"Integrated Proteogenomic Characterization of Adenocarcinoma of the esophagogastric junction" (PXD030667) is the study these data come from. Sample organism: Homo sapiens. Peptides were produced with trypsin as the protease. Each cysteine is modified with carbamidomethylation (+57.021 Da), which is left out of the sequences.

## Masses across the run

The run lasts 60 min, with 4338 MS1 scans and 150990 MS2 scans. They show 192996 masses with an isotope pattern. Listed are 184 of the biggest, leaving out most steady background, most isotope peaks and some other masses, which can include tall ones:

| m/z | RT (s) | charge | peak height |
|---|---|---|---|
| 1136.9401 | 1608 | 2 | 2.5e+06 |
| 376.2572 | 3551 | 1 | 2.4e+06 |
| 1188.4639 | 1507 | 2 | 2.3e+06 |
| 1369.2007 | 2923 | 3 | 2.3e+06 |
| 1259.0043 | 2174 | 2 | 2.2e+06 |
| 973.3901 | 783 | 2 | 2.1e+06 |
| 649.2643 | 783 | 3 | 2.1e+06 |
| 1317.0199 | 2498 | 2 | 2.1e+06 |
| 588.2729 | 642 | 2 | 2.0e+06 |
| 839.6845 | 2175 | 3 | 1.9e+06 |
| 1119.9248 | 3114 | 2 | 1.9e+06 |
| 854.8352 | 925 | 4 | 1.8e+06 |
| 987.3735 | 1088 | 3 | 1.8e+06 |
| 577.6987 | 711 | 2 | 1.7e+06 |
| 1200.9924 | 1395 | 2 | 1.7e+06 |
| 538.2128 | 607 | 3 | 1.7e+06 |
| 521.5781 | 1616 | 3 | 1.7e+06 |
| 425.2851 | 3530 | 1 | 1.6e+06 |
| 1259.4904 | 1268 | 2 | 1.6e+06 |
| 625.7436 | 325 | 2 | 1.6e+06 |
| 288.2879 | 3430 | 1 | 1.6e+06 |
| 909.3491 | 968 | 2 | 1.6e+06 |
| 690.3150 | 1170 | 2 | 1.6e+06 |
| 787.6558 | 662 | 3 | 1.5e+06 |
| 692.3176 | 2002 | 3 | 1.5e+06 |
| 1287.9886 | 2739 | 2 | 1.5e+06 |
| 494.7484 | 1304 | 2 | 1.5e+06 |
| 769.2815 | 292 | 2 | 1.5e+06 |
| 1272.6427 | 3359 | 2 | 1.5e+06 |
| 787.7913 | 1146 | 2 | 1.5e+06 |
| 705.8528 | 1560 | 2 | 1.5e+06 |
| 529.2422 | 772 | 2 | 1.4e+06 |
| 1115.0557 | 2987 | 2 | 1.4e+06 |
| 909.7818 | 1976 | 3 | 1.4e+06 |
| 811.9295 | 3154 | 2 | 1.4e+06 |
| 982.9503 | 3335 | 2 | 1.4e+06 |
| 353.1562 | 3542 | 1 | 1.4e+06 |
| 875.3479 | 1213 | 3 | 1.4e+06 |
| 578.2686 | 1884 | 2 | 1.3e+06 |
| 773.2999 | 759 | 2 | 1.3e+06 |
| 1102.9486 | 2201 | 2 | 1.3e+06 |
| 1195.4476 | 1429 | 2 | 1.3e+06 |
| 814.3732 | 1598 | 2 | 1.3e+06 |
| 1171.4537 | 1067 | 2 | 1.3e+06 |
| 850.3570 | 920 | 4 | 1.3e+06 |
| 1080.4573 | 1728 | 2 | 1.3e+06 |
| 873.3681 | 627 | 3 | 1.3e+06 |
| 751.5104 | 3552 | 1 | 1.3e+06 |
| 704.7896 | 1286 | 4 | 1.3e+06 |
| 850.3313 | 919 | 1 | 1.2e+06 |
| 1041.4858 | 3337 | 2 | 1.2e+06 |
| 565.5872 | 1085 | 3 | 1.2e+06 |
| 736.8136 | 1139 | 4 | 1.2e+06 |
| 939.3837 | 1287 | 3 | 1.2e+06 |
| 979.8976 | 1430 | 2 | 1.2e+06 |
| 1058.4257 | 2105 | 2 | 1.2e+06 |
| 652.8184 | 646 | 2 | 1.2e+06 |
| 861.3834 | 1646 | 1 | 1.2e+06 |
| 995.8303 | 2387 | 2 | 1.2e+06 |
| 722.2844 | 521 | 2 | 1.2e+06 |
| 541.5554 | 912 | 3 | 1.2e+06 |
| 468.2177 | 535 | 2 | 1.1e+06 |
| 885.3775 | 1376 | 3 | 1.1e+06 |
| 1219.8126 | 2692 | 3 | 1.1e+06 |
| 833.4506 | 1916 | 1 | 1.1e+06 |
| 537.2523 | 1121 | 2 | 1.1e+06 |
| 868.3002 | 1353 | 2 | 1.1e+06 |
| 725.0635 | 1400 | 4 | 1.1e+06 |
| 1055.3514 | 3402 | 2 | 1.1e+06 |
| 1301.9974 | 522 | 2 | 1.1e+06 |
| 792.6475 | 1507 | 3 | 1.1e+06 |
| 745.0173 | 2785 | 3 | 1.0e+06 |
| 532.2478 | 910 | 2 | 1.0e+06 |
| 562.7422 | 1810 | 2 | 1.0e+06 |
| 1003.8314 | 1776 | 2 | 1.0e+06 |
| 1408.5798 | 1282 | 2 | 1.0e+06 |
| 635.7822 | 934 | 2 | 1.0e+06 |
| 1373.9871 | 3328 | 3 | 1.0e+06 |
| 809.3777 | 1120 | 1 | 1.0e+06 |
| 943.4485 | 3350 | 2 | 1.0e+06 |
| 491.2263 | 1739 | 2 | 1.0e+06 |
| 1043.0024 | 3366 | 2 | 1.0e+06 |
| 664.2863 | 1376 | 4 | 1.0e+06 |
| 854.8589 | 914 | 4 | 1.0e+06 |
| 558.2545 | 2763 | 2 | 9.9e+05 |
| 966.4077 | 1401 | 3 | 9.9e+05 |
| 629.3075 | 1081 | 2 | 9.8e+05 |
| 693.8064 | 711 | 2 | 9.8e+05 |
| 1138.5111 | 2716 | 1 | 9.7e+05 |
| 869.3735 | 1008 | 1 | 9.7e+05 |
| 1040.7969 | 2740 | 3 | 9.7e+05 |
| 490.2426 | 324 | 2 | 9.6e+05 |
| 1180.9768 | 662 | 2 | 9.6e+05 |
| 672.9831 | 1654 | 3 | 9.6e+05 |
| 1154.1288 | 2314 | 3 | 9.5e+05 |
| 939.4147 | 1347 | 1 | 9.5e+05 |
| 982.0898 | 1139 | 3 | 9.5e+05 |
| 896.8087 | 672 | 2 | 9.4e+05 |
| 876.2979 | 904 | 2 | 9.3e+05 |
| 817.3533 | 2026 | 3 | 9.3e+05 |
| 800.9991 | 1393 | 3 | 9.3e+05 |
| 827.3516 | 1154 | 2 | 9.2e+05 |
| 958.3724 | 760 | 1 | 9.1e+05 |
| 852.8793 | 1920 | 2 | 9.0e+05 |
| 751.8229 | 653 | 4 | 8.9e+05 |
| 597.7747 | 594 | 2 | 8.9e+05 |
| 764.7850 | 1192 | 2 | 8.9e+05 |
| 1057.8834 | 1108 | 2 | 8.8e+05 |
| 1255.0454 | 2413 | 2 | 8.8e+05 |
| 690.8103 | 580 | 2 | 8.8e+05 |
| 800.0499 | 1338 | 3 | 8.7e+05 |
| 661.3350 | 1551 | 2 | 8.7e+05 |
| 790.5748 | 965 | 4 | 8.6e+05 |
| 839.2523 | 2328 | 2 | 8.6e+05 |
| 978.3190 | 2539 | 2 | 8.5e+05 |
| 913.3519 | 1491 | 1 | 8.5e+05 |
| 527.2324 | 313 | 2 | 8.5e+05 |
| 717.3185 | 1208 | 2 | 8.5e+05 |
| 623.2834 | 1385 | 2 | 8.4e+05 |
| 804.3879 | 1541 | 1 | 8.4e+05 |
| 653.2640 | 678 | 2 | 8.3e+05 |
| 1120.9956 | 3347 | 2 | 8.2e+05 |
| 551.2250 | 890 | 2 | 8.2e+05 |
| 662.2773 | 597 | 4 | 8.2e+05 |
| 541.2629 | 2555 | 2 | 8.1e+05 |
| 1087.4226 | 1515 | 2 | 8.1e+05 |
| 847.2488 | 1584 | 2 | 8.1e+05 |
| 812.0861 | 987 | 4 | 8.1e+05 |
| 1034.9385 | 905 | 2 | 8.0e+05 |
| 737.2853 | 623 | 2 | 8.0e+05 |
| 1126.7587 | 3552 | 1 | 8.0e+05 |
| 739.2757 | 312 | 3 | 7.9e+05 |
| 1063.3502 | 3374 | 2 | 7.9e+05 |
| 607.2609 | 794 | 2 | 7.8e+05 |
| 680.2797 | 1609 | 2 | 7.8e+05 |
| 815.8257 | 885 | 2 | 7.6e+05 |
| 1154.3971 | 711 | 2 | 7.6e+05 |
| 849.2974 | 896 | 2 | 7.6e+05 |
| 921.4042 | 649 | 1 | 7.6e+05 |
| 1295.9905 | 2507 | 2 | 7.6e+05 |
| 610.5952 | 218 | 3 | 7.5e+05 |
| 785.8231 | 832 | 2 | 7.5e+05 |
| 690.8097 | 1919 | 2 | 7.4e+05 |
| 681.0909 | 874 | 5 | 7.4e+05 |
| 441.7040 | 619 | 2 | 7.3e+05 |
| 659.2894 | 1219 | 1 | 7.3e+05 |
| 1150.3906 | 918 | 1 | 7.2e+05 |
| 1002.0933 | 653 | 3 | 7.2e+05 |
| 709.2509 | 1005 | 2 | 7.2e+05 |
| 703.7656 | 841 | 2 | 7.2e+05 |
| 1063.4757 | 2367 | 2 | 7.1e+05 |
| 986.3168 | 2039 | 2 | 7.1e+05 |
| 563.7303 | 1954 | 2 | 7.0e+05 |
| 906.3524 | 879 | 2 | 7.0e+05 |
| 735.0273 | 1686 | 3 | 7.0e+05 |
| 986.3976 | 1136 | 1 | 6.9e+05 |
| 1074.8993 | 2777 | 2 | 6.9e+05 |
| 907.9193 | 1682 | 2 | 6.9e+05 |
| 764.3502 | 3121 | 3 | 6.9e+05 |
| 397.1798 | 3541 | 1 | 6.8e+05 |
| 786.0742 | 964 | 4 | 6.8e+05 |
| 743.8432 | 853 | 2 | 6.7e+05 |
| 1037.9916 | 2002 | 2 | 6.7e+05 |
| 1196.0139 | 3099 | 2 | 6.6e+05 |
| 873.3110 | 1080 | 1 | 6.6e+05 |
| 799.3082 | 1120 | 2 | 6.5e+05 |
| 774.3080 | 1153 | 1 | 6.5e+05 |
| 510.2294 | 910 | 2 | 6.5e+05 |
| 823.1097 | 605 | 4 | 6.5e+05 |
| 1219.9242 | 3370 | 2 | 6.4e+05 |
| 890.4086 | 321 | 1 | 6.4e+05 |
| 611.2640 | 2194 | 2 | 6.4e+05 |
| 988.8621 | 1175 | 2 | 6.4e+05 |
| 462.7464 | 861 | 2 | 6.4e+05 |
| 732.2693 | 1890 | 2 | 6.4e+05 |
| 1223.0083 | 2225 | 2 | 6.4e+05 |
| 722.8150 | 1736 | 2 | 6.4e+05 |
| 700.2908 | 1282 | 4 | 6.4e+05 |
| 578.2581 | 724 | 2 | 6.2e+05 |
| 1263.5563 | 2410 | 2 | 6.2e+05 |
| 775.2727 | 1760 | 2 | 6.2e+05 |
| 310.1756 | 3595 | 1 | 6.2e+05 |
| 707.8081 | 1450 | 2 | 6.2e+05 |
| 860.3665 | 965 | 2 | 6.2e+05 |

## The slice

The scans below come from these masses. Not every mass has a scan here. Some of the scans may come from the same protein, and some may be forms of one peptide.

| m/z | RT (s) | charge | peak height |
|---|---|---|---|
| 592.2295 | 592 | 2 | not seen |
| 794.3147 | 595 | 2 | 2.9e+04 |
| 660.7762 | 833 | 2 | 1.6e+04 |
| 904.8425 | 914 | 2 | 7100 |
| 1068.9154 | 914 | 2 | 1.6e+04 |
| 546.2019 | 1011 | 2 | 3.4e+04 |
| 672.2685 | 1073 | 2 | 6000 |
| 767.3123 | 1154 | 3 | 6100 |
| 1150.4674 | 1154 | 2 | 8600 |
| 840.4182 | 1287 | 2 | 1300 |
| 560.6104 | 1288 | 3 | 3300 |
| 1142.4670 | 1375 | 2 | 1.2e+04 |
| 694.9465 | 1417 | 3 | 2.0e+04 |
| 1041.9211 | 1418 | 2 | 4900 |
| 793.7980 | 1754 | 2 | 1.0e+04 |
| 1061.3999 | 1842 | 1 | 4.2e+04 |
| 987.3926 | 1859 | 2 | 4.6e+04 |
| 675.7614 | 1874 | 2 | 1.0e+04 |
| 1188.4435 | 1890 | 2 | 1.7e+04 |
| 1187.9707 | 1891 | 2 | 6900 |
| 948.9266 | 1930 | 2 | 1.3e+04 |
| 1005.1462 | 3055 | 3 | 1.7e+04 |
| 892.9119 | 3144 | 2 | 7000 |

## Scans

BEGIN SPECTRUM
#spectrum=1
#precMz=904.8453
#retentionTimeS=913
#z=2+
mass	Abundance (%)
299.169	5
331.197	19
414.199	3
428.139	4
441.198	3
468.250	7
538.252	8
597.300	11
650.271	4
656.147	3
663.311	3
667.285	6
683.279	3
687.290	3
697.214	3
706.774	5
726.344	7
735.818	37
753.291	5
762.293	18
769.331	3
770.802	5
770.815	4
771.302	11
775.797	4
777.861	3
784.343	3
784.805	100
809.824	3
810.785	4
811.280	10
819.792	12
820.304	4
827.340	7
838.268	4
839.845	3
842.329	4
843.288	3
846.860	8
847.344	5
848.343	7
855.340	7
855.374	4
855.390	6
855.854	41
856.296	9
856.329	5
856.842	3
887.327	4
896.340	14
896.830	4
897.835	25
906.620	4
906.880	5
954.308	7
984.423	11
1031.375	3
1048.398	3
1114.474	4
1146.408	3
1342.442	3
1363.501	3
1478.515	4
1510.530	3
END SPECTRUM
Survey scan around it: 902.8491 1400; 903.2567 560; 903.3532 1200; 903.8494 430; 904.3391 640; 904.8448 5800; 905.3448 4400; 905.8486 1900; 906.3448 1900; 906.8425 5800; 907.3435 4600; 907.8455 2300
Annotation:
855.854: p-H3PO4++
331.197: y3+
896.340: p-NH3++
819.792: y13++
597.300: y5+
984.423: y8+
811.280: y13-NH3++
827.340: y14-H3PO4++
954.308: b8+
468.250: y4+
726.344: y6+
855.390: y7+
706.774: y12-H3PO4++
299.169: b3+
856.329: b8-H3PO4+
770.802: y13-H3PO4++
810.785: y13-H2O++
1478.515: b12+
1510.530: y12+
414.199: b4+
Hits:
1) GLQDS[+79.9663]DEEEEEHPSK | 99%
From: Nuclear pore complex protein Nup98-Nup96 (NUP98, P52948)

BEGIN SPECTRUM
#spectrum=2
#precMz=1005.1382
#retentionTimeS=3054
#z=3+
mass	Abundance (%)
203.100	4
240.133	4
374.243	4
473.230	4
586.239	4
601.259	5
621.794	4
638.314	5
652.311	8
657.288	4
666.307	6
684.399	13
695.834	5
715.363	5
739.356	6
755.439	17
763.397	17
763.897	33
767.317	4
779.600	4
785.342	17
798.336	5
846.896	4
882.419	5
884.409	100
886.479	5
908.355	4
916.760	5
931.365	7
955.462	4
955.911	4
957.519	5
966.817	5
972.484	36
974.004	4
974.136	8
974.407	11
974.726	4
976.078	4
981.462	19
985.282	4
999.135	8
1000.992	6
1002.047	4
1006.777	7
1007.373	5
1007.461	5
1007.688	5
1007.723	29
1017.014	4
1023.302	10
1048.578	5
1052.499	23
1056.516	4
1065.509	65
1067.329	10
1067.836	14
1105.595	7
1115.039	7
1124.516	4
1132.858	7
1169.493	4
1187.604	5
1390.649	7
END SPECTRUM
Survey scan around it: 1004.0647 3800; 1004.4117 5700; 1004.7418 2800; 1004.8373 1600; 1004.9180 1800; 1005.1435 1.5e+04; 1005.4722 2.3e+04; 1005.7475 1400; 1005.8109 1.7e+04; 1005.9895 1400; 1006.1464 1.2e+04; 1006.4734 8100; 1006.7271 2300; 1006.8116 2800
Annotation:
884.409: b10+
1065.509: y20++
972.484: p-H3PO4+++
1052.499: b12+
981.462: b11+
763.397: y14++
785.342: b9+
999.135: p-H2O+++
1105.595: y10+
1390.649: b16-H3PO4+
1115.039: y21++
739.356: y6+
882.419: y16++
638.314: y5+
473.230: y4-H2O+
1056.516: y20-H2O++
846.896: y15++
657.288: b8+
586.239: b7+
Hits:
1) GPEGGSTAQVPAPTAS[+79.9663]PPPEGPVLTFQSEK | 85%
From: Menin (MEN1, O00255)

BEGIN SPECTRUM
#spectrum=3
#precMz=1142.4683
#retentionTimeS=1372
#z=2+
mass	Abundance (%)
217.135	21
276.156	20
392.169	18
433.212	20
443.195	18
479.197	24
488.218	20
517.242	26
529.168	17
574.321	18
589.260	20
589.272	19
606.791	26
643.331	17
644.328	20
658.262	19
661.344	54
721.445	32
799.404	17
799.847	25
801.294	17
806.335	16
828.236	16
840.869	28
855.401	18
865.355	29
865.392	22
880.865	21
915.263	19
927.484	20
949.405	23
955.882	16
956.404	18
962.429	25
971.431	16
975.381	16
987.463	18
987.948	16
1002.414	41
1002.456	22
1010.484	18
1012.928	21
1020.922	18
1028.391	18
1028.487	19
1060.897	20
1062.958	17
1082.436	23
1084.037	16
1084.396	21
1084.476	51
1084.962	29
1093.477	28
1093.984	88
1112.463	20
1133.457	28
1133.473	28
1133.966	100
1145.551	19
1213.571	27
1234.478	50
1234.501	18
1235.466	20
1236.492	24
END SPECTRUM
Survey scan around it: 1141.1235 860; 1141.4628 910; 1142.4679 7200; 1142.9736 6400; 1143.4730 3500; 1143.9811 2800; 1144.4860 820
Annotation:
1133.966: p-NH3++
661.344: y6+
1133.473: p-H2O++
1093.477: p-H3PO4++
606.791: y11++
217.135: a2+
589.260: b5+
276.156: y2+
644.328: y6-NH3+
1060.897: b19-NH3++
488.218: b4+
1028.487: y9+
1010.484: y9-H2O+
574.321: y5+
643.331: y6-H2O+
801.294: b7-NH3+
955.882: y17++
971.431: y18-H3PO4++
Hits:
1) MLENTDNSS[+79.9663]PSTEHSQGLEK | 55%
2) MLENTDNSSPS[+79.9663]TEHSQGLEK | 15%
3) MLENTDNS[+79.9663]SPSTEHSQGLEK | 10%
The fragments leave the site open.
From: Zinc finger CCCH-type antiviral protein 1-like (ZC3HAV1L, Q96H79)

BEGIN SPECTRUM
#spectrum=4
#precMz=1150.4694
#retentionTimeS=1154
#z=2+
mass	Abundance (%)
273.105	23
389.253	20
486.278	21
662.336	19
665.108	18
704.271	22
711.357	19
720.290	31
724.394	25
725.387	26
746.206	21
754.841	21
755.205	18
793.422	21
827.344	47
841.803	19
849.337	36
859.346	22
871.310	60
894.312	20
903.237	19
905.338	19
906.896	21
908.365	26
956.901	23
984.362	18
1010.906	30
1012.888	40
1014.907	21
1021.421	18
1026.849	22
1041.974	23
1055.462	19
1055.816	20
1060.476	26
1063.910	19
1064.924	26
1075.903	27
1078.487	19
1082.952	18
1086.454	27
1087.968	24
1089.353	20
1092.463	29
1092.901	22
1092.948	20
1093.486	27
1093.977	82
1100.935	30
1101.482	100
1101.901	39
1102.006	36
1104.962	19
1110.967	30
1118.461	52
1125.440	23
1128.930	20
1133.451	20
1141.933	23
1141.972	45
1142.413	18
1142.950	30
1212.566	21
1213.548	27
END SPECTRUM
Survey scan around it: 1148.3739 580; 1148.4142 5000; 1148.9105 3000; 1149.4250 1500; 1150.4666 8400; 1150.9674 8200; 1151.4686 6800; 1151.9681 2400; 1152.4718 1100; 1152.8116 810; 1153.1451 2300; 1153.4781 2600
Annotation:
1101.482: p-H3PO4++
1141.972: p-NH3++
1012.888: b18++
720.290: b6+
906.896: y17-H3PO4++
Hits:
1) M[+15.9949]LENTDNSSPSTEHS[+79.9663]QGLEK | 35%
2) M[+15.9949]LENTDNSS[+79.9663]PSTEHSQGLEK | 15%
The fragments leave the site open.
From: Zinc finger CCCH-type antiviral protein 1-like (ZC3HAV1L, Q96H79), if the peptide is right

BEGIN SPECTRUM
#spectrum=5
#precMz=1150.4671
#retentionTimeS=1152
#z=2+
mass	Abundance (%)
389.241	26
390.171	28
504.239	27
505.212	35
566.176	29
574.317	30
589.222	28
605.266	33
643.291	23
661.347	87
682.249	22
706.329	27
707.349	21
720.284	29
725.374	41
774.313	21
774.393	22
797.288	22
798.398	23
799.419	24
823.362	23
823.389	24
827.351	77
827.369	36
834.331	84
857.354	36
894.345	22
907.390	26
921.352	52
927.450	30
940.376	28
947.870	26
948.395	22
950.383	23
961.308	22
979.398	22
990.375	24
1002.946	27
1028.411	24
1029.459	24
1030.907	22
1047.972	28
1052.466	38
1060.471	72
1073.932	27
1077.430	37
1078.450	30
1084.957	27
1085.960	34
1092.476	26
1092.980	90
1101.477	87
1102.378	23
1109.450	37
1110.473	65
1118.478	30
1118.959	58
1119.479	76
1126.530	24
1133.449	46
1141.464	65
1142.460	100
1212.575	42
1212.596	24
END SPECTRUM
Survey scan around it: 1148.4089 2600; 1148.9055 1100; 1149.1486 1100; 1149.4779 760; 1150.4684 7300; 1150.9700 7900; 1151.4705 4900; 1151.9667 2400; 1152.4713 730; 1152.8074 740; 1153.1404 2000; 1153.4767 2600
Annotation:
661.347: y6+
1101.477: p-H3PO4++
834.331: b7+
1141.464: p-H2O++
921.352: b8+
1212.575: y11+
1077.430: b19++
605.266: b5+
574.317: y5+
927.450: y8+
720.284: b6+
390.171: b3+
389.241: y3+
990.375: b9-H3PO4+
1028.411: b19-H3PO4++
798.398: y7+
Hits:
1) M[+15.9949]LENTDNSS[+79.9663]PSTEHSQGLEK | 95%
From: Zinc finger CCCH-type antiviral protein 1-like (ZC3HAV1L, Q96H79)

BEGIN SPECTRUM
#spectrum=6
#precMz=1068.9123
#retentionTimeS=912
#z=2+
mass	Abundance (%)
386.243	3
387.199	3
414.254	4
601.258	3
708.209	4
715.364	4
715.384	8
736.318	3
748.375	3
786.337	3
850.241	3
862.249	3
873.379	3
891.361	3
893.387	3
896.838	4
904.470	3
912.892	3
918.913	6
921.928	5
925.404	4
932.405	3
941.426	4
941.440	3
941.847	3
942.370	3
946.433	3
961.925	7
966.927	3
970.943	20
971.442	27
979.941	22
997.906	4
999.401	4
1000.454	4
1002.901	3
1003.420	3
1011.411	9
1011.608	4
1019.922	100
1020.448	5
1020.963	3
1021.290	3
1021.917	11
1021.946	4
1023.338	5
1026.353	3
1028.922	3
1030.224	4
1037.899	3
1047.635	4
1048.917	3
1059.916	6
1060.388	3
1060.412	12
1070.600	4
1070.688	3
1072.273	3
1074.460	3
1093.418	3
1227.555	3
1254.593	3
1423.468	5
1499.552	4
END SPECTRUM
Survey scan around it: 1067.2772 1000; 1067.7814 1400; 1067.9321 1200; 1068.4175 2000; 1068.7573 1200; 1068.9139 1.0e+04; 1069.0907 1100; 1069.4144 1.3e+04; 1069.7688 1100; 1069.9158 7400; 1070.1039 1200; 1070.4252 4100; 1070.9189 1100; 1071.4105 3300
Annotation:
1019.922: p-H3PO4++
1060.412: p-NH3++
715.384: y6+
1059.916: p-H2O++
1499.552: y12+
414.254: b4+
941.440: y8-H2O+
1074.460: y9+
891.361: y15-H3PO4++
387.199: y3+
Hits:
1) ASVRGS[+79.9663]S[+79.9663]EEDEDARTPDR | 45%
2) ASVRGS[+79.9663]SEEDEDART[+79.9663]PDR | 20%
3) ASVRGSS[+79.9663]EEDEDART[+79.9663]PDR | 10%
4) AS[+79.9663]VRGSS[+79.9663]EEDEDARTPDR | 5%
The fragments leave the site open.
From: LEM domain-containing protein 2 (LEMD2, Q8NC56)

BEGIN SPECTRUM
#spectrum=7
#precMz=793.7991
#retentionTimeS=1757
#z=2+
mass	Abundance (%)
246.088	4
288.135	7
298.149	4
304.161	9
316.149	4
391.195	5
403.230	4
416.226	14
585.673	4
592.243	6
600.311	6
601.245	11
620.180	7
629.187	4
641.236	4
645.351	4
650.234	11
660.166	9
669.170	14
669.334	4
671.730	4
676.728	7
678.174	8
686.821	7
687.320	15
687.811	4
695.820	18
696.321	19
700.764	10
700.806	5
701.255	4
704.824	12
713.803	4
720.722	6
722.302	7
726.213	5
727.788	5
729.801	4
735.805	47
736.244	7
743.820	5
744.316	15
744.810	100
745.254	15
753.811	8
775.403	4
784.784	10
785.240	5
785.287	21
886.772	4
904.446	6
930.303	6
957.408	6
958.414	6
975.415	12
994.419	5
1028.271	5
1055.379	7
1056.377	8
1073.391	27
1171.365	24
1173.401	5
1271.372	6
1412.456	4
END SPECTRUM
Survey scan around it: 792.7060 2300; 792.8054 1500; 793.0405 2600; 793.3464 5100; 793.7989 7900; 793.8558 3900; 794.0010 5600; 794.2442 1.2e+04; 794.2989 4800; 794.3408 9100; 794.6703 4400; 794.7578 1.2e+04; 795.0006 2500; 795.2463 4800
Annotation:
744.810: p-H3PO4++
1073.391: y9-H3PO4+
1171.365: y9+
785.287: p-NH3++
416.226: b3+
650.234: y10++
601.245: y10-H3PO4++
784.784: p-H2O++
700.764: y11++
304.161: y2+
288.135: b2+
722.302: y6-H3PO4+
600.311: b5+
391.195: y3+
669.334: b6-H3PO4+
641.236: y10-H2O++
1412.456: b11+
Hits:
1) WTKPSS[+79.9663]FS[+79.9663]DSER | 85%
2) WTKPSS[+79.9663]FSDS[+79.9663]ER | 5%
3) WTKPS[+79.9663]SFS[+79.9663]DSER | 5%
The fragments leave the site open.
From: LEM domain-containing protein 2 (LEMD2, Q8NC56)

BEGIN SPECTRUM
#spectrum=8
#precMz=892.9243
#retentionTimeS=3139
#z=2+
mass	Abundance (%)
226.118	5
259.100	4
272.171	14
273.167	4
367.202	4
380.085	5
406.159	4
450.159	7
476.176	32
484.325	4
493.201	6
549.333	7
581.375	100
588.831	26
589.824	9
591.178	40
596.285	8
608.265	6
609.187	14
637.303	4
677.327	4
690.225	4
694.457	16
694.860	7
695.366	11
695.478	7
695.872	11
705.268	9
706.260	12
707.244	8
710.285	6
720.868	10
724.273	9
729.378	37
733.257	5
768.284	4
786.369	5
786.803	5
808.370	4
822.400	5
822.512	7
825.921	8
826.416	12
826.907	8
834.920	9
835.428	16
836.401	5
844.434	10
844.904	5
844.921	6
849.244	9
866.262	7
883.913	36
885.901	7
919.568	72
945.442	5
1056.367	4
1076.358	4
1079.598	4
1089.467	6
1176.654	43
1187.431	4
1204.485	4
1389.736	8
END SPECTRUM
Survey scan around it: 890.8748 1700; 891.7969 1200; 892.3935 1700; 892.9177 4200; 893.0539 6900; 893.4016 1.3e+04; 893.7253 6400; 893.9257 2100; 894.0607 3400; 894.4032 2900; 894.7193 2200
Annotation:
581.375: y5+
919.568: y8+
1176.654: y10+
591.178: b5-H2O+
729.378: y13-H3PO4++
883.913: p-H2O++
588.831: y10++
694.457: y6+
272.171: y2+
609.187: b5+
695.872: y12++ 2nd isotope
695.366: y12++ isotope
849.244: b7-NH3+
596.285: internal PCPQL
866.262: b7+
549.333: internal PQLPL
694.860: y12++
822.512: y7+
608.265: b6-H3PO4+
380.085: b3-NH3+
226.118: internal PQ
484.325: y4+
1204.485: b10+
1079.598: y9+
1187.431: b10-NH3+
768.284: b7-H3PO4+
Hits:
1) QTS[+79.9663]PDPCPQLPLVPR | 95%
From: Endoribonuclease ZC3H12A (ZC3H12A, Q5D1E8)

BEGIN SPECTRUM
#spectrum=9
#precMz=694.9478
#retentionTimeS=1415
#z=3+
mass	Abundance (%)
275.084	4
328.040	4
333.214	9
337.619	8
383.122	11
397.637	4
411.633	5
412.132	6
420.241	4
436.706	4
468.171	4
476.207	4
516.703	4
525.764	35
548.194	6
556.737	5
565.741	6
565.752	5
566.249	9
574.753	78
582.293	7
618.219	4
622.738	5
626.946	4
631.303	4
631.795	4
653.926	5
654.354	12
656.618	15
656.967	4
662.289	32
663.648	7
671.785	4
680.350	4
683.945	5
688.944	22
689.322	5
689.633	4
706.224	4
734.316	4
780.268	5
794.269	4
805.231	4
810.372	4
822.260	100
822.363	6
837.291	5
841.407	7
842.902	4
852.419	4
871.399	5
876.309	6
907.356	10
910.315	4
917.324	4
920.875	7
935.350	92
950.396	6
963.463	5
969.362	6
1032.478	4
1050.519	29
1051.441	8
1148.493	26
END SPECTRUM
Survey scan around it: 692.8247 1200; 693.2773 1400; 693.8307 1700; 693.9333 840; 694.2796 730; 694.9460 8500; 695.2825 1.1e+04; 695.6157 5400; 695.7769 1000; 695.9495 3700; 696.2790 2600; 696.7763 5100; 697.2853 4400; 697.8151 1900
Annotation:
822.260: b7+
935.350: b8+
574.753: y10++
525.764: y10-H3PO4++
662.289: p-H3PO4+++
1050.519: y10-H3PO4+
1148.493: y10+
688.944: p-H2O+++
654.354: y6+
383.122: b6++
907.356: a8+
566.249: y10-NH3++
333.214: y3+
1051.441: y9+
920.875: y16-H2O++
548.194: b4+
950.396: y8+
411.633: b7++
565.752: y10-H2O++
622.738: b11-H2O++
631.303: y11++
794.269: a7+
420.241: y4+
516.703: b9++
852.419: y8-H3PO4+
917.324: b8-H2O+
910.315: b16-H2O++
468.171: b8++
Hits:
1) HSYCCGGLPTES[+79.9663]PHSSVK | 95%
From: Adhesion G protein-coupled receptor L2 (ADGRL2, O95490)

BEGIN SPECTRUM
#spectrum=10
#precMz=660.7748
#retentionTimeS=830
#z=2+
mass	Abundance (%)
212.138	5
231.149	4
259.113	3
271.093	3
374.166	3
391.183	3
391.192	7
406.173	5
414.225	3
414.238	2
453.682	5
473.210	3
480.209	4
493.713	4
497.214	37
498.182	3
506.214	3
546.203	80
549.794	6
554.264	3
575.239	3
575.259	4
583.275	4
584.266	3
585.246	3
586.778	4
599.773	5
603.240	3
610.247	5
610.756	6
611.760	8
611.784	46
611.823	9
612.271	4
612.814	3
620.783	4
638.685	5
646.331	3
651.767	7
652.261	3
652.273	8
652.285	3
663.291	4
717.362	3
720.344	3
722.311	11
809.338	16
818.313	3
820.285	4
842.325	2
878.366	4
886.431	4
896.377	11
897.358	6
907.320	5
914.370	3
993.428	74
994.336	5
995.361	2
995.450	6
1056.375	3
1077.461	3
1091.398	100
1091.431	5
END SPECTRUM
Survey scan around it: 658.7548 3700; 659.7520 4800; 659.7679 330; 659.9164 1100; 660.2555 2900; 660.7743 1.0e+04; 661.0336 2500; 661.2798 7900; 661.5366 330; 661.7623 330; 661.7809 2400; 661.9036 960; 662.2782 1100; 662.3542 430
Annotation:
1091.398: y9+
546.203: y9++
993.428: y9-H3PO4+
611.784: p-H3PO4++
497.214: y9-H3PO4++
809.338: y7-H3PO4+
896.377: y8-H3PO4+
722.311: y6-H3PO4+
652.273: p-H2O++ isotope
651.767: p-H2O++
391.192: y3+
907.320: y7+
212.138: b2-H2O+
994.336: y8+
610.247: y10++
820.285: y6+
506.214: y4+
575.239: y5-H3PO4+
374.166: y3-NH3+
717.362: b7-H3PO4+
652.261: p-NH3++
414.238: b4+
Hits:
1) TKPSSFS[+79.9663]DSER | 98%
From: LEM domain-containing protein 2 (LEMD2, Q8NC56)

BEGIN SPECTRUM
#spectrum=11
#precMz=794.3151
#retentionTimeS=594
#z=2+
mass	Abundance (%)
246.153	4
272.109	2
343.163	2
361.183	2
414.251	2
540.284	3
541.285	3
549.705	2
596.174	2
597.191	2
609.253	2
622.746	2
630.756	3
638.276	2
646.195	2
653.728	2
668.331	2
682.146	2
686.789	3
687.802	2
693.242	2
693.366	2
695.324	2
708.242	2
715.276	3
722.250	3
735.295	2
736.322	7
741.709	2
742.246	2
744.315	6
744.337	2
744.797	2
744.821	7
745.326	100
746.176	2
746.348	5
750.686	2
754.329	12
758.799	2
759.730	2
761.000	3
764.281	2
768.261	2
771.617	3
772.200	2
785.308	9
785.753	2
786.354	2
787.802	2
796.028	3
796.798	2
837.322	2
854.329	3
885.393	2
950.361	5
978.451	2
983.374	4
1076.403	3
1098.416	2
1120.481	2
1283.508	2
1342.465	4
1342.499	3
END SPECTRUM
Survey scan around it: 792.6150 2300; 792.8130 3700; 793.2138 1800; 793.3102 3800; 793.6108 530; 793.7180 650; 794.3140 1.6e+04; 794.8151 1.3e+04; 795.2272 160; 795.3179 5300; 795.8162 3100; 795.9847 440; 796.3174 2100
Annotation:
745.326: p-H3PO4++
785.308: p-H2O++
950.361: y8+
246.153: y2+
1342.465: b12+
983.374: b9+
1076.403: y10-H3PO4+
854.329: b8+
715.276: y12++
540.284: b6-H3PO4+
638.276: b6+
549.705: b10++
1098.416: b10+
622.746: b12-H3PO4++
837.322: b8-NH3+
758.799: y13++
361.183: y3+
414.251: b4+
885.393: b9-H3PO4+
343.163: y3-H2O+
Hits:
1) ASVRGS[+79.9663]SEEDEDAR | 95%
From: LEM domain-containing protein 2 (LEMD2, Q8NC56)

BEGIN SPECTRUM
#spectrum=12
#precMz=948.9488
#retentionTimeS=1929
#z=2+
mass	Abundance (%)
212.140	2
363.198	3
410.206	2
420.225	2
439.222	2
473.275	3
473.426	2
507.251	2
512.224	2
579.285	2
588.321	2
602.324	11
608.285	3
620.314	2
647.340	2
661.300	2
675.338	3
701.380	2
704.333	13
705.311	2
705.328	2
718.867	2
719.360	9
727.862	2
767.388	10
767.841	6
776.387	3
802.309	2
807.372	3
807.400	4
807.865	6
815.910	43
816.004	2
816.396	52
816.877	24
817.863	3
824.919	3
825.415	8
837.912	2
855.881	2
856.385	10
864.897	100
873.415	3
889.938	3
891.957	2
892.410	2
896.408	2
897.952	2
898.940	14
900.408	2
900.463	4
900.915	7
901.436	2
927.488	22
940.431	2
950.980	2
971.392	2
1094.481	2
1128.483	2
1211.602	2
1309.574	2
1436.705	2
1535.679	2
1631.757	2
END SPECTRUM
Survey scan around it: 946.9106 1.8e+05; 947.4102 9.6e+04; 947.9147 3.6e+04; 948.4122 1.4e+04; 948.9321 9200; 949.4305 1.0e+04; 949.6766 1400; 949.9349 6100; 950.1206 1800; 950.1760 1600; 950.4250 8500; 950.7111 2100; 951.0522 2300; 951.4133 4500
Annotation:
864.897: y15++
815.910: y15-H3PO4++
927.488: y8+
602.324: y5+
767.388: y14-H3PO4++
856.385: y15-NH3++
767.841: y13++
807.865: y14-NH3++
675.338: b7+
363.198: b4+
473.275: y4+
807.372: y14-H2O++
420.225: internal PPPQ
1436.705: y13-H3PO4+
855.881: y15-H2O++
1631.757: y14+
588.321: b6+
701.380: y6+
718.867: y13-H3PO4++
940.431: p-NH3++
1309.574: y11+
1211.602: y11-H3PO4+
1094.481: y9+
507.251: internal PPPQS
900.408: y16++
Hits:
1) PAPPPQSQS[+79.9663]PEVEQLGR | 99%
From: Nuclear pore complex protein Nup98-Nup96 (NUP98, P52948)

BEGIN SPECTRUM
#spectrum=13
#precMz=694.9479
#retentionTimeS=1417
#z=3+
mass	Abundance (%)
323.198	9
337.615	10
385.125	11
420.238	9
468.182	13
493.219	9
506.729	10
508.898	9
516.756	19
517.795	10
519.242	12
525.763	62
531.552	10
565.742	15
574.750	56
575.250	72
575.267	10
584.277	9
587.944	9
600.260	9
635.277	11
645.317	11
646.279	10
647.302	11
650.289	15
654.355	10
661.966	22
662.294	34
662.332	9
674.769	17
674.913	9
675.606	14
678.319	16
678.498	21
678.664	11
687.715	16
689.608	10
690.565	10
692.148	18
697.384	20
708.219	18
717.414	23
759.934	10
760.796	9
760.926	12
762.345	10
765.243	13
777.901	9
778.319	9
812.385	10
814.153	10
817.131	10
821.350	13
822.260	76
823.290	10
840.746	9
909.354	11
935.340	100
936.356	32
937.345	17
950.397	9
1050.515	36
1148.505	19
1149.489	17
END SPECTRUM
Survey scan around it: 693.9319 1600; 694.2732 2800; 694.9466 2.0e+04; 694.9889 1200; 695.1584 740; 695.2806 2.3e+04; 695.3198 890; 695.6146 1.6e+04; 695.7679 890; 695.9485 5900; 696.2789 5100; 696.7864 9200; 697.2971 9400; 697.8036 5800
Same precursor as scan 9 and at about the same time. Shared peaks include scan 9's b7+, b8+, b8++, y4+, y6+, y8+, y10+ and y10++.
Annotation:
935.340: b8+
822.260: b7+
575.250: y10++ isotope
525.763: y10-H3PO4++
574.750: y10++
1050.515: y10-H3PO4+
662.294: p-H3PO4+++
1148.505: y10+
708.219: b5+
565.742: y10-H2O++
765.243: b6+
821.350: y7+
468.182: b8++
823.290: b14-H2O++
654.355: y6+
420.238: y4+
950.397: y8+
Hits:
1) HSYCCGGLPTES[+79.9663]PHSSVK | 90%
From: Adhesion G protein-coupled receptor L2 (ADGRL2, O95490)

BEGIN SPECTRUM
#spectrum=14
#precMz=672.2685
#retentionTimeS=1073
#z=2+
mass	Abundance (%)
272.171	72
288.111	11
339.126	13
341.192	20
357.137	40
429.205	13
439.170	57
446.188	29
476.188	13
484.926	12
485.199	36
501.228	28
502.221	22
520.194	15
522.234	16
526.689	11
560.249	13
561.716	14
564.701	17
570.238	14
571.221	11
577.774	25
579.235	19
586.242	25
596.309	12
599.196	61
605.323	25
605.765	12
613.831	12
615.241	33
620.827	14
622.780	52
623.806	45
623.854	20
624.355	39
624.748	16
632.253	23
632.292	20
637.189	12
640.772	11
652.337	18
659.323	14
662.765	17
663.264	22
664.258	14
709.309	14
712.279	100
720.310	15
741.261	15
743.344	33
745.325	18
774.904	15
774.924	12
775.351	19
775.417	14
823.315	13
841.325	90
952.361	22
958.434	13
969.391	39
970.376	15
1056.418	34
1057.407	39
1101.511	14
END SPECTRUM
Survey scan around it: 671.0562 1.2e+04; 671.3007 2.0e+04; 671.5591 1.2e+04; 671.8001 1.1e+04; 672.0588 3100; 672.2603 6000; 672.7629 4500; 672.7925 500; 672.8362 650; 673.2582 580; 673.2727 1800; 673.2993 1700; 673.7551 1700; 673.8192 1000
Annotation:
712.279: y5+
841.325: y6+
272.171: y2+
599.196: y4+
439.170: y3+
357.137: b4-H2O+
969.391: y7+
485.199: y7++
1056.418: y8+
743.344: y6-H3PO4+
446.188: internal TSQE
501.228: y4-H3PO4+
632.253: b6+
663.264: p-H2O++
952.361: y7-NH3+
341.192: y3-H3PO4+
579.235: y9++
745.325: b7+
520.194: y8-NH3++
570.238: y9-H2O++
958.434: y8-H3PO4+
823.315: y6-H2O+
476.188: y7-H2O++
Hits:
1) ADTSQEICS[+79.9663]PR | 99%
From: Nuclear pore complex protein Nup98-Nup96 (NUP98, P52948)

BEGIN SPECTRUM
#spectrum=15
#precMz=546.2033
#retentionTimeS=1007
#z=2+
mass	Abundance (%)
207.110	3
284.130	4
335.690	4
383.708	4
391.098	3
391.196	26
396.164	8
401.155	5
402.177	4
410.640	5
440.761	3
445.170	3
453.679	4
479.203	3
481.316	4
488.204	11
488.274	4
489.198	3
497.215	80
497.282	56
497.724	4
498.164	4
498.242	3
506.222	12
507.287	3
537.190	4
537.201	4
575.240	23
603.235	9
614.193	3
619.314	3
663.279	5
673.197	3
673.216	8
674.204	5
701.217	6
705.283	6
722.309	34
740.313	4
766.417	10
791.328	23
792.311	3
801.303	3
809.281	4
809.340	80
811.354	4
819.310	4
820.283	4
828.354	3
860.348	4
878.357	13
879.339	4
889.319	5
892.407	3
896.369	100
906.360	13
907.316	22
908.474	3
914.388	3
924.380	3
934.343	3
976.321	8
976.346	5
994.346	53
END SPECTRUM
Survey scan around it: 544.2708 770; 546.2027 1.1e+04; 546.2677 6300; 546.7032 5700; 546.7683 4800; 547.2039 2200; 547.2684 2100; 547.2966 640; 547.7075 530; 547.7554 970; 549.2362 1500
Relative to scan 10, this peptide measures about 229.14 Da lighter. Shared peaks include scan 10's y3+, y4+, y6+, y7+ and y8+.
Annotation:
896.369: y8-H3PO4+
497.215: p-H3PO4++
809.340: y7-H3PO4+
994.346: y8+
722.309: y6-H3PO4+
391.196: y3+
575.240: y5-H3PO4+
907.316: y7+
506.222: y4+
488.204: y4-H2O+
603.235: b6-H3PO4+
673.216: y5+
701.217: b6+
976.346: y8-H2O+
410.640: y6++
820.283: y6+
819.310: b8-H3PO4+
537.201: p-H2O++
489.198: y4-NH3+
Hits:
1) PSSFS[+79.9663]DSER | 98%
From: LEM domain-containing protein 2 (LEMD2, Q8NC56)

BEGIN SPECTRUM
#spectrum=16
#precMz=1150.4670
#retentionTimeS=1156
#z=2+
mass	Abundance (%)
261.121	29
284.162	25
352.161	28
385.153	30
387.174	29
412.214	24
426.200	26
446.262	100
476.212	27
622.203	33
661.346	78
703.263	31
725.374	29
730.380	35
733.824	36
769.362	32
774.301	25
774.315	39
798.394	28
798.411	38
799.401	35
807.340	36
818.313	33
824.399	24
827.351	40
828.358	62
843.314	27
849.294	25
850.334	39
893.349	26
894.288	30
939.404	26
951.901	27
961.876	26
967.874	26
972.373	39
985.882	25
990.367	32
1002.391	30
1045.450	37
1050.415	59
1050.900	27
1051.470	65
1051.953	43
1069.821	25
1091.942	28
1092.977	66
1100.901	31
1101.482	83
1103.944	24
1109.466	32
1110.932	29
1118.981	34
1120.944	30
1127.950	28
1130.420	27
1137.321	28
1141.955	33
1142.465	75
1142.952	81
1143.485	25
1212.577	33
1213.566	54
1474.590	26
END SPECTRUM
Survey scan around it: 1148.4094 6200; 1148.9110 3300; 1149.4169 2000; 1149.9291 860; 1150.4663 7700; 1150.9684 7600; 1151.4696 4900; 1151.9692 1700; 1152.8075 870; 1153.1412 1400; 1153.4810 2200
Same precursor as scan 5 and at about the same time. Shared peaks include that scan's y6+, y7+ and y11+.
Annotation:
446.262: y4+
1101.482: p-H3PO4++
661.346: y6+
1142.465: p-NH3++ isotope
798.411: y7+
733.824: y13++
1141.955: p-NH3++
1212.577: y11+
990.367: b9-H3PO4+
703.263: b6-NH3+
Hits:
1) M[+15.9949]LENTDNSS[+79.9663]PSTEHSQGLEK | 70%
2) M[+15.9949]LENTDNS[+79.9663]SPSTEHSQGLEK | 10%
The fragments leave the site open.
From: Zinc finger CCCH-type antiviral protein 1-like (ZC3HAV1L, Q96H79), if the peptide is right

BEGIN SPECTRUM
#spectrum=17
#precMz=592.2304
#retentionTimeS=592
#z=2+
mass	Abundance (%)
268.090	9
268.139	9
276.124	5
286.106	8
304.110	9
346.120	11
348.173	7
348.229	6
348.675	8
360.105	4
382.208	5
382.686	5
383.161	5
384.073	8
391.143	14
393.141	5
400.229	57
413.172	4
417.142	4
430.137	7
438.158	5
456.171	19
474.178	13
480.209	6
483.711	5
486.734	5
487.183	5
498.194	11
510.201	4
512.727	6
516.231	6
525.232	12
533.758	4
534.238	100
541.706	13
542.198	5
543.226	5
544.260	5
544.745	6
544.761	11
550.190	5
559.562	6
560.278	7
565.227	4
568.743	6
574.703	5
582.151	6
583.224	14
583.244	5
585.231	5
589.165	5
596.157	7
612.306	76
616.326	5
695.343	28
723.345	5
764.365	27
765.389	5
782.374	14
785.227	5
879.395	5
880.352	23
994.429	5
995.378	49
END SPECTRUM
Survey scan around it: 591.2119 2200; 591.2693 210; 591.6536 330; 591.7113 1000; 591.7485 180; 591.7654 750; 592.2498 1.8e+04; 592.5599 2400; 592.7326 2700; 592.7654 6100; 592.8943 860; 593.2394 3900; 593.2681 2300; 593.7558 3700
Annotation:
612.306: y5+
400.229: y3+
995.378: y8+
695.343: y6-H3PO4+
880.352: y7+
391.143: b4+
583.224: p-H2O++
782.374: y7-H3PO4+
474.178: b5-H3PO4+
541.706: y9++
498.194: y8++
304.110: b3+
286.106: b3-H2O+
348.173: y6-H3PO4++
Hits:
1) TSDST[+79.9663]PDPQR | 98%
From: Nuclear pore complex protein Nup98-Nup96 (NUP98, P52948)

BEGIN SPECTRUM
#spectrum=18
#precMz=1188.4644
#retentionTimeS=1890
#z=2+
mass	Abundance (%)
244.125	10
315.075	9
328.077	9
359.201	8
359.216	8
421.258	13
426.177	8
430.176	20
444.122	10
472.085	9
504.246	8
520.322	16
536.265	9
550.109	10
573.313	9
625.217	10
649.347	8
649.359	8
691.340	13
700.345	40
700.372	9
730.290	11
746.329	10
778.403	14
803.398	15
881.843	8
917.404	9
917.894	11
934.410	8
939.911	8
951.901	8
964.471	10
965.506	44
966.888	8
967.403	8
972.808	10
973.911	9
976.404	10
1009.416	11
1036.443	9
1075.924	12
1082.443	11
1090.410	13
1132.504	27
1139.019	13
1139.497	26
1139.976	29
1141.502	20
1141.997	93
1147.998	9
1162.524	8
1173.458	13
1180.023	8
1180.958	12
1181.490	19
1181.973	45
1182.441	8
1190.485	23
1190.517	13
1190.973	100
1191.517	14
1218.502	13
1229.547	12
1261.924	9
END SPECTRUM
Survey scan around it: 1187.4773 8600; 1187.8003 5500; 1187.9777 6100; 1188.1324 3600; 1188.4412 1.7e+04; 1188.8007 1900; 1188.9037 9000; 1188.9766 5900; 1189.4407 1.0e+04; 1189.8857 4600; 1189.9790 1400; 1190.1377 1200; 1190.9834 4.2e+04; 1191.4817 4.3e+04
Annotation:
700.345: b6+
1139.497: p-H3PO4++
1182.441: y10+
Hits:
1) DDLDKIPS[+79.9663]ETTTCN[+0.9840]CESPGR | 20%
2) DDLDKIPSETTTCNCES[+79.9663]PGR at M+1 | 15%
From: Protein hinderin (KIAA1328, Q86T90), if the peptide is right

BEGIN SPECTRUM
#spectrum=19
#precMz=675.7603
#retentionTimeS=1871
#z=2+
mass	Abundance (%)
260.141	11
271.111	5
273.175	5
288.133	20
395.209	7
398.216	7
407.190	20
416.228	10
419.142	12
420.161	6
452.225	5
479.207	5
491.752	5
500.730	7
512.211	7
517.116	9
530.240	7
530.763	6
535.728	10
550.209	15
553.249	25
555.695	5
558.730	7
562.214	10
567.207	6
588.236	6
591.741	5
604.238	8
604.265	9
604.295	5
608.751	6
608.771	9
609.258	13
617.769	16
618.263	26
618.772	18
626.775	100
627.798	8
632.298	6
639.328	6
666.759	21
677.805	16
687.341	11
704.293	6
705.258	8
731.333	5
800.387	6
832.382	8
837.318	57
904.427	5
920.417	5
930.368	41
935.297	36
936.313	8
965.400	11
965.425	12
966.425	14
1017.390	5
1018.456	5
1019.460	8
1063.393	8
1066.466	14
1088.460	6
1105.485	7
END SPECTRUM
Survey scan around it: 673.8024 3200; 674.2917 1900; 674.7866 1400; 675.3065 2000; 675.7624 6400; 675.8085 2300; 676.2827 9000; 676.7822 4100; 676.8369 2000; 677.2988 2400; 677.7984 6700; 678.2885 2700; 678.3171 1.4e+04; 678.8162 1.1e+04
Relative to scan 7, this peptide measures about 236.08 Da lighter. Shared peaks include that scan's b2+ and b3+. Shifted by that mass: scan 7's y9+ to 935.297 (y8+ here).
Annotation:
626.775: p-H3PO4++
837.318: y8-H3PO4+
935.297: y8+
553.249: b10-H3PO4++
666.759: p-H2O++
288.133: b2+
550.209: b9-NH3++
1066.466: y10-H3PO4+
966.425: y9-H3PO4+ isotope
419.142: y4-H3PO4+
965.425: y9-H3PO4+
260.141: a2+
687.341: b6+
416.228: b3+
517.116: y4+
1063.393: y9+
1105.485: b10-H3PO4+
398.216: b3-H2O+
452.225: b8-H3PO4++
1018.456: b9-H3PO4+
Hits:
1) WTKPSSFS[+79.9663]DSE | 75%
2) WTKPSSFSDS[+79.9663]E | 20%
The fragments leave the site open.
From: LEM domain-containing protein 2 (LEMD2, Q8NC56)

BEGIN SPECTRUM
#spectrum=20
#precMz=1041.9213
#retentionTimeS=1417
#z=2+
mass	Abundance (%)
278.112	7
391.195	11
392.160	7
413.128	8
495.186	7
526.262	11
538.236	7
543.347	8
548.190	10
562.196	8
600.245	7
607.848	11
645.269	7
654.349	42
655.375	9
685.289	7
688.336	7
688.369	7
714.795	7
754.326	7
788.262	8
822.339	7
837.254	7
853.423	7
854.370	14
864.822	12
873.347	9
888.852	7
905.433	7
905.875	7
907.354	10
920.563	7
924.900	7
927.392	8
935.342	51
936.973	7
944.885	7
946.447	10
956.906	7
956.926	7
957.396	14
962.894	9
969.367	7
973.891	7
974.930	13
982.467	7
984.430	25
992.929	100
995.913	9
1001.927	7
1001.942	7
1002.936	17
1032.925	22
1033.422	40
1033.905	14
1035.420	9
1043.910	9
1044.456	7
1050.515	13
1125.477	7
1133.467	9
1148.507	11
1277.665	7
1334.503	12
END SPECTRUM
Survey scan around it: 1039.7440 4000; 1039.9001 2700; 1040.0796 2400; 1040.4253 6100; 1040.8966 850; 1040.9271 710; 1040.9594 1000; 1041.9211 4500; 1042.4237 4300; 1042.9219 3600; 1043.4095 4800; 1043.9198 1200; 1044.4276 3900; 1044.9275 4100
The same neutral mass as scan 13, in a different charge state and at about the same time. Recurring here: scan 13's b8+, y6+ and y10+.
Annotation:
992.929: p-H3PO4++
935.342: b8+
654.349: y6+
1033.422: p-NH3++
1032.925: p-H2O++
1050.515: y10-H3PO4+
1148.507: y10+
548.190: b4+
907.354: a8+
1133.467: b10+
714.795: b13-H3PO4++
1277.665: y13-H3PO4+
Hits:
1) HSYCCGGLPTES[+79.9663]PHSSVK | 80%
2) HSYCCGGLPT[+79.9663]ESPHSSVK | 10%
The fragments leave the site open.
From: Adhesion G protein-coupled receptor L2 (ADGRL2, O95490)

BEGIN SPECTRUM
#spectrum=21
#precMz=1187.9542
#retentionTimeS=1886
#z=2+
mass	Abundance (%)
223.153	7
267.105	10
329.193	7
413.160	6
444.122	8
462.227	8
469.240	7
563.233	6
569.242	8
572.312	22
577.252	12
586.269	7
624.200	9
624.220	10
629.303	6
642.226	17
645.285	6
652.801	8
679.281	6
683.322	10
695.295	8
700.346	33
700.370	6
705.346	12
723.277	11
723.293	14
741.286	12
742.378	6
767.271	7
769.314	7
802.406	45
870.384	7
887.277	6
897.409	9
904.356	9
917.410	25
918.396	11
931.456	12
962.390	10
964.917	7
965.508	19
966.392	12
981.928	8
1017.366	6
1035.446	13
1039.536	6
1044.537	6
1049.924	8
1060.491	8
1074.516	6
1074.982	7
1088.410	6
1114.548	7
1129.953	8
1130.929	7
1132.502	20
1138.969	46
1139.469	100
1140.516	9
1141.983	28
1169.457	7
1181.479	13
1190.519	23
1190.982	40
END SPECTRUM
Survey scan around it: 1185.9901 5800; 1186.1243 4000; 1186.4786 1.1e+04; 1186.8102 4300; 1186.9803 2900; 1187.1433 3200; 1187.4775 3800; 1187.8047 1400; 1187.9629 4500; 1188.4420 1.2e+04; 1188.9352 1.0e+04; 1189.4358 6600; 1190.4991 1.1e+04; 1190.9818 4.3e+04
Annotation:
700.346: b6+
1181.479: y10+
683.322: b6-NH3+
329.193: y3+
Hits:
1) DDLDKIPS[+79.9663]ETTTCNCESPGR | 20%
2) DDLDKIPSET[+79.9663]TTCNCESPGR | 10%
3) DDLDKIPSETTTCNCES[+79.9663]PGR | 5%
The fragments leave the site open.
From: Protein hinderin (KIAA1328, Q86T90), if the peptide is right

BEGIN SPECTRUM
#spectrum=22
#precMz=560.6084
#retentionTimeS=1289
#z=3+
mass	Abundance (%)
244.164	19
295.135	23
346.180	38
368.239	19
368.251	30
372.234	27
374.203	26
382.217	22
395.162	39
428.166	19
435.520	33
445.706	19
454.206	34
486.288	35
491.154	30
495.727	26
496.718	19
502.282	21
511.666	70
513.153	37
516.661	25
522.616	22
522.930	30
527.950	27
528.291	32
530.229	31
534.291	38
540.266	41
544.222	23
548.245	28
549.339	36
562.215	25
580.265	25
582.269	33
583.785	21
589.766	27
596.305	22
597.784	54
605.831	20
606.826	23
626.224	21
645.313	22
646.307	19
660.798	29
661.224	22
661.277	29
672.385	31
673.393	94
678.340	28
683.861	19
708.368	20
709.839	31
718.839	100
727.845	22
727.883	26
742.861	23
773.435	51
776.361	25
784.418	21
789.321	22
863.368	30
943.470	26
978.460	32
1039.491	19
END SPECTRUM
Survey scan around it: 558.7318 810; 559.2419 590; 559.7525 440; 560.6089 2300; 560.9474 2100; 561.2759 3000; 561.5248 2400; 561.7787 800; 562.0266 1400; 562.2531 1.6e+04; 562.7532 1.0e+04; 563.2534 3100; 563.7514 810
Annotation:
718.839: b12++
597.784: b10++
773.435: y7+
395.162: b6-NH3++
486.288: y4+
454.206: b7++
672.385: y6+
709.839: b12-H2O++
548.245: b9++
527.950: p-H3PO4+++
495.727: b8-H2O++
776.361: y13++
789.321: b6-NH3+
645.313: b11-H2O++
708.368: b6-H3PO4+
244.164: y2+
368.239: b3-H3PO4+
Hits:
1) KRT[+79.9663]PNETTSVLEPK | 98%
From: Arginine/serine-rich protein PNISR (PNISR, Q8TF01)

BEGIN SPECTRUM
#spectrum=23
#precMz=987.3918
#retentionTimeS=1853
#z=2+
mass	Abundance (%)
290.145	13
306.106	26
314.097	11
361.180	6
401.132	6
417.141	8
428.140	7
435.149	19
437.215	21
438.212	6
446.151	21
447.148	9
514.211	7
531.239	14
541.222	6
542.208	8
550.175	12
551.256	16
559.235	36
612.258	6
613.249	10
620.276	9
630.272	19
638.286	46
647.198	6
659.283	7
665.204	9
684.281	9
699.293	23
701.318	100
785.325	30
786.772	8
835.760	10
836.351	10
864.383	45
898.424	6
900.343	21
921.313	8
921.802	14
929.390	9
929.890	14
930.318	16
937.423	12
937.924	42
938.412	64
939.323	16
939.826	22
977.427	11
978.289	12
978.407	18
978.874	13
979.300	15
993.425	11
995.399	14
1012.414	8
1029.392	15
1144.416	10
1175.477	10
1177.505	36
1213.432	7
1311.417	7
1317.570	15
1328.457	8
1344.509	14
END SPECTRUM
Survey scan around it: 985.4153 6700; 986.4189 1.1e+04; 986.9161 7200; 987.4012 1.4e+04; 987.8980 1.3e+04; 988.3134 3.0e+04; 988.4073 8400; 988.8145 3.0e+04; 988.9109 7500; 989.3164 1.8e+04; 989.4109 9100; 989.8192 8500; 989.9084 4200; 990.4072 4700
Annotation:
701.318: y6+
864.383: y7+
559.235: b5+
1177.505: y10+
699.293: b7-H3PO4+
446.151: b4+
630.272: b6+
1317.570: y12-H3PO4+
1344.509: y11+
531.239: a5+
978.874: p-NH3++
314.097: b3-H2O+
993.425: y8+
1175.477: b11-H3PO4+
613.249: b6-NH3+
1012.414: b10-H3PO4+
542.208: b5-NH3+
659.283: y12-H3PO4++
428.140: b4-H2O+
361.180: y3+
541.222: b5-H2O+
612.258: b6-H2O+
Hits:
1) DSENLAS[+79.9663]PSEYPENGER | 99%
From: Nuclear pore complex protein Nup98-Nup96 (NUP98, P52948)

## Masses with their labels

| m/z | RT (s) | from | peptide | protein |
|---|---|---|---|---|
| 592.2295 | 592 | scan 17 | TSDST[+79.9663]PDPQR | NUP98 |
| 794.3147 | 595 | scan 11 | ASVRGS[+79.9663]SEEDEDAR | LEMD2 |
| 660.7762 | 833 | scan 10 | TKPSSFS[+79.9663]DSER | LEMD2 |
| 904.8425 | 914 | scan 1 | GLQDS[+79.9663]DEEEEEHPSK | NUP98 |
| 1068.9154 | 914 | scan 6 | ASVRGS[+79.9663]S[+79.9663]EEDEDARTPDR (site uncertain) | LEMD2 |
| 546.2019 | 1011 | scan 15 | PSSFS[+79.9663]DSER | LEMD2 |
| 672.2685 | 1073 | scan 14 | ADTSQEICS[+79.9663]PR | NUP98 |
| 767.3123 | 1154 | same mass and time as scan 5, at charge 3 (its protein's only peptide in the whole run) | M[+15.9949]LENTDNSS[+79.9663]PSTEHSQGLEK | ZC3HAV1L (rests on one peptide) |
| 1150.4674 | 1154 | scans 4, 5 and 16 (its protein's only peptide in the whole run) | M[+15.9949]LENTDNSS[+79.9663]PSTEHSQGLEK | ZC3HAV1L (rests on one peptide) |
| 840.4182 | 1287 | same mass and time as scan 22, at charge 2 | KRT[+79.9663]PNETTSVLEPK | PNISR |
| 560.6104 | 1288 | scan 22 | KRT[+79.9663]PNETTSVLEPK | PNISR |
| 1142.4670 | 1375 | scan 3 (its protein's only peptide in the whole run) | MLENTDNSS[+79.9663]PSTEHSQGLEK (site uncertain) | ZC3HAV1L (rests on one peptide) |
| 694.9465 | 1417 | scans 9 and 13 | HSYCCGGLPTES[+79.9663]PHSSVK | ADGRL2 |
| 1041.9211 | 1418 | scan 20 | HSYCCGGLPTES[+79.9663]PHSSVK (site uncertain) | ADGRL2 |
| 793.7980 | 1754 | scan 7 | WTKPSS[+79.9663]FS[+79.9663]DSER (site uncertain) | LEMD2 |
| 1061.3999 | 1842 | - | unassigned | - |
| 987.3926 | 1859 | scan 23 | DSENLAS[+79.9663]PSEYPENGER | NUP98 |
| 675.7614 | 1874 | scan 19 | WTKPSSFS[+79.9663]DSE (site uncertain) | LEMD2 |
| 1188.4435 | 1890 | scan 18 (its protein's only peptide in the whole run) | DDLDKIPS[+79.9663]ETTTCN[+0.9840]CESPGR (only a guess) | KIAA1328, if the peptide is right (rests on one peptide) |
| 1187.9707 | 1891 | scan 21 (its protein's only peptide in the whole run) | DDLDKIPS[+79.9663]ETTTCNCESPGR (only a guess) | KIAA1328, if the peptide is right (rests on one peptide) |
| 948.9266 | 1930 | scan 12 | PAPPPQSQS[+79.9663]PEVEQLGR | NUP98 |
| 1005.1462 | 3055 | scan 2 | GPEGGSTAQVPAPTAS[+79.9663]PPPEGPVLTFQSEK | MEN1 |
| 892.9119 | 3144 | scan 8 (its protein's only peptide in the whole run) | QTS[+79.9663]PDPCPQLPLVPR | ZC3H12A (rests on one peptide) |

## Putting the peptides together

- Scans 1, 12, 14, 17 and 23: 5 peptides of Nuclear pore complex protein Nup98-Nup96 (NUP98, P52948). These scans cover residues 617-633, 884-898, 926-942, 1020-1030 and 1768-1777 of its 1817 residues.
- Scans 6, 7, 10, 11, 15 and 19: 6 peptides of LEM domain-containing protein 2 (LEMD2, Q8NC56). These scans cover residues 133-150 and 492-503 of its 503 residues.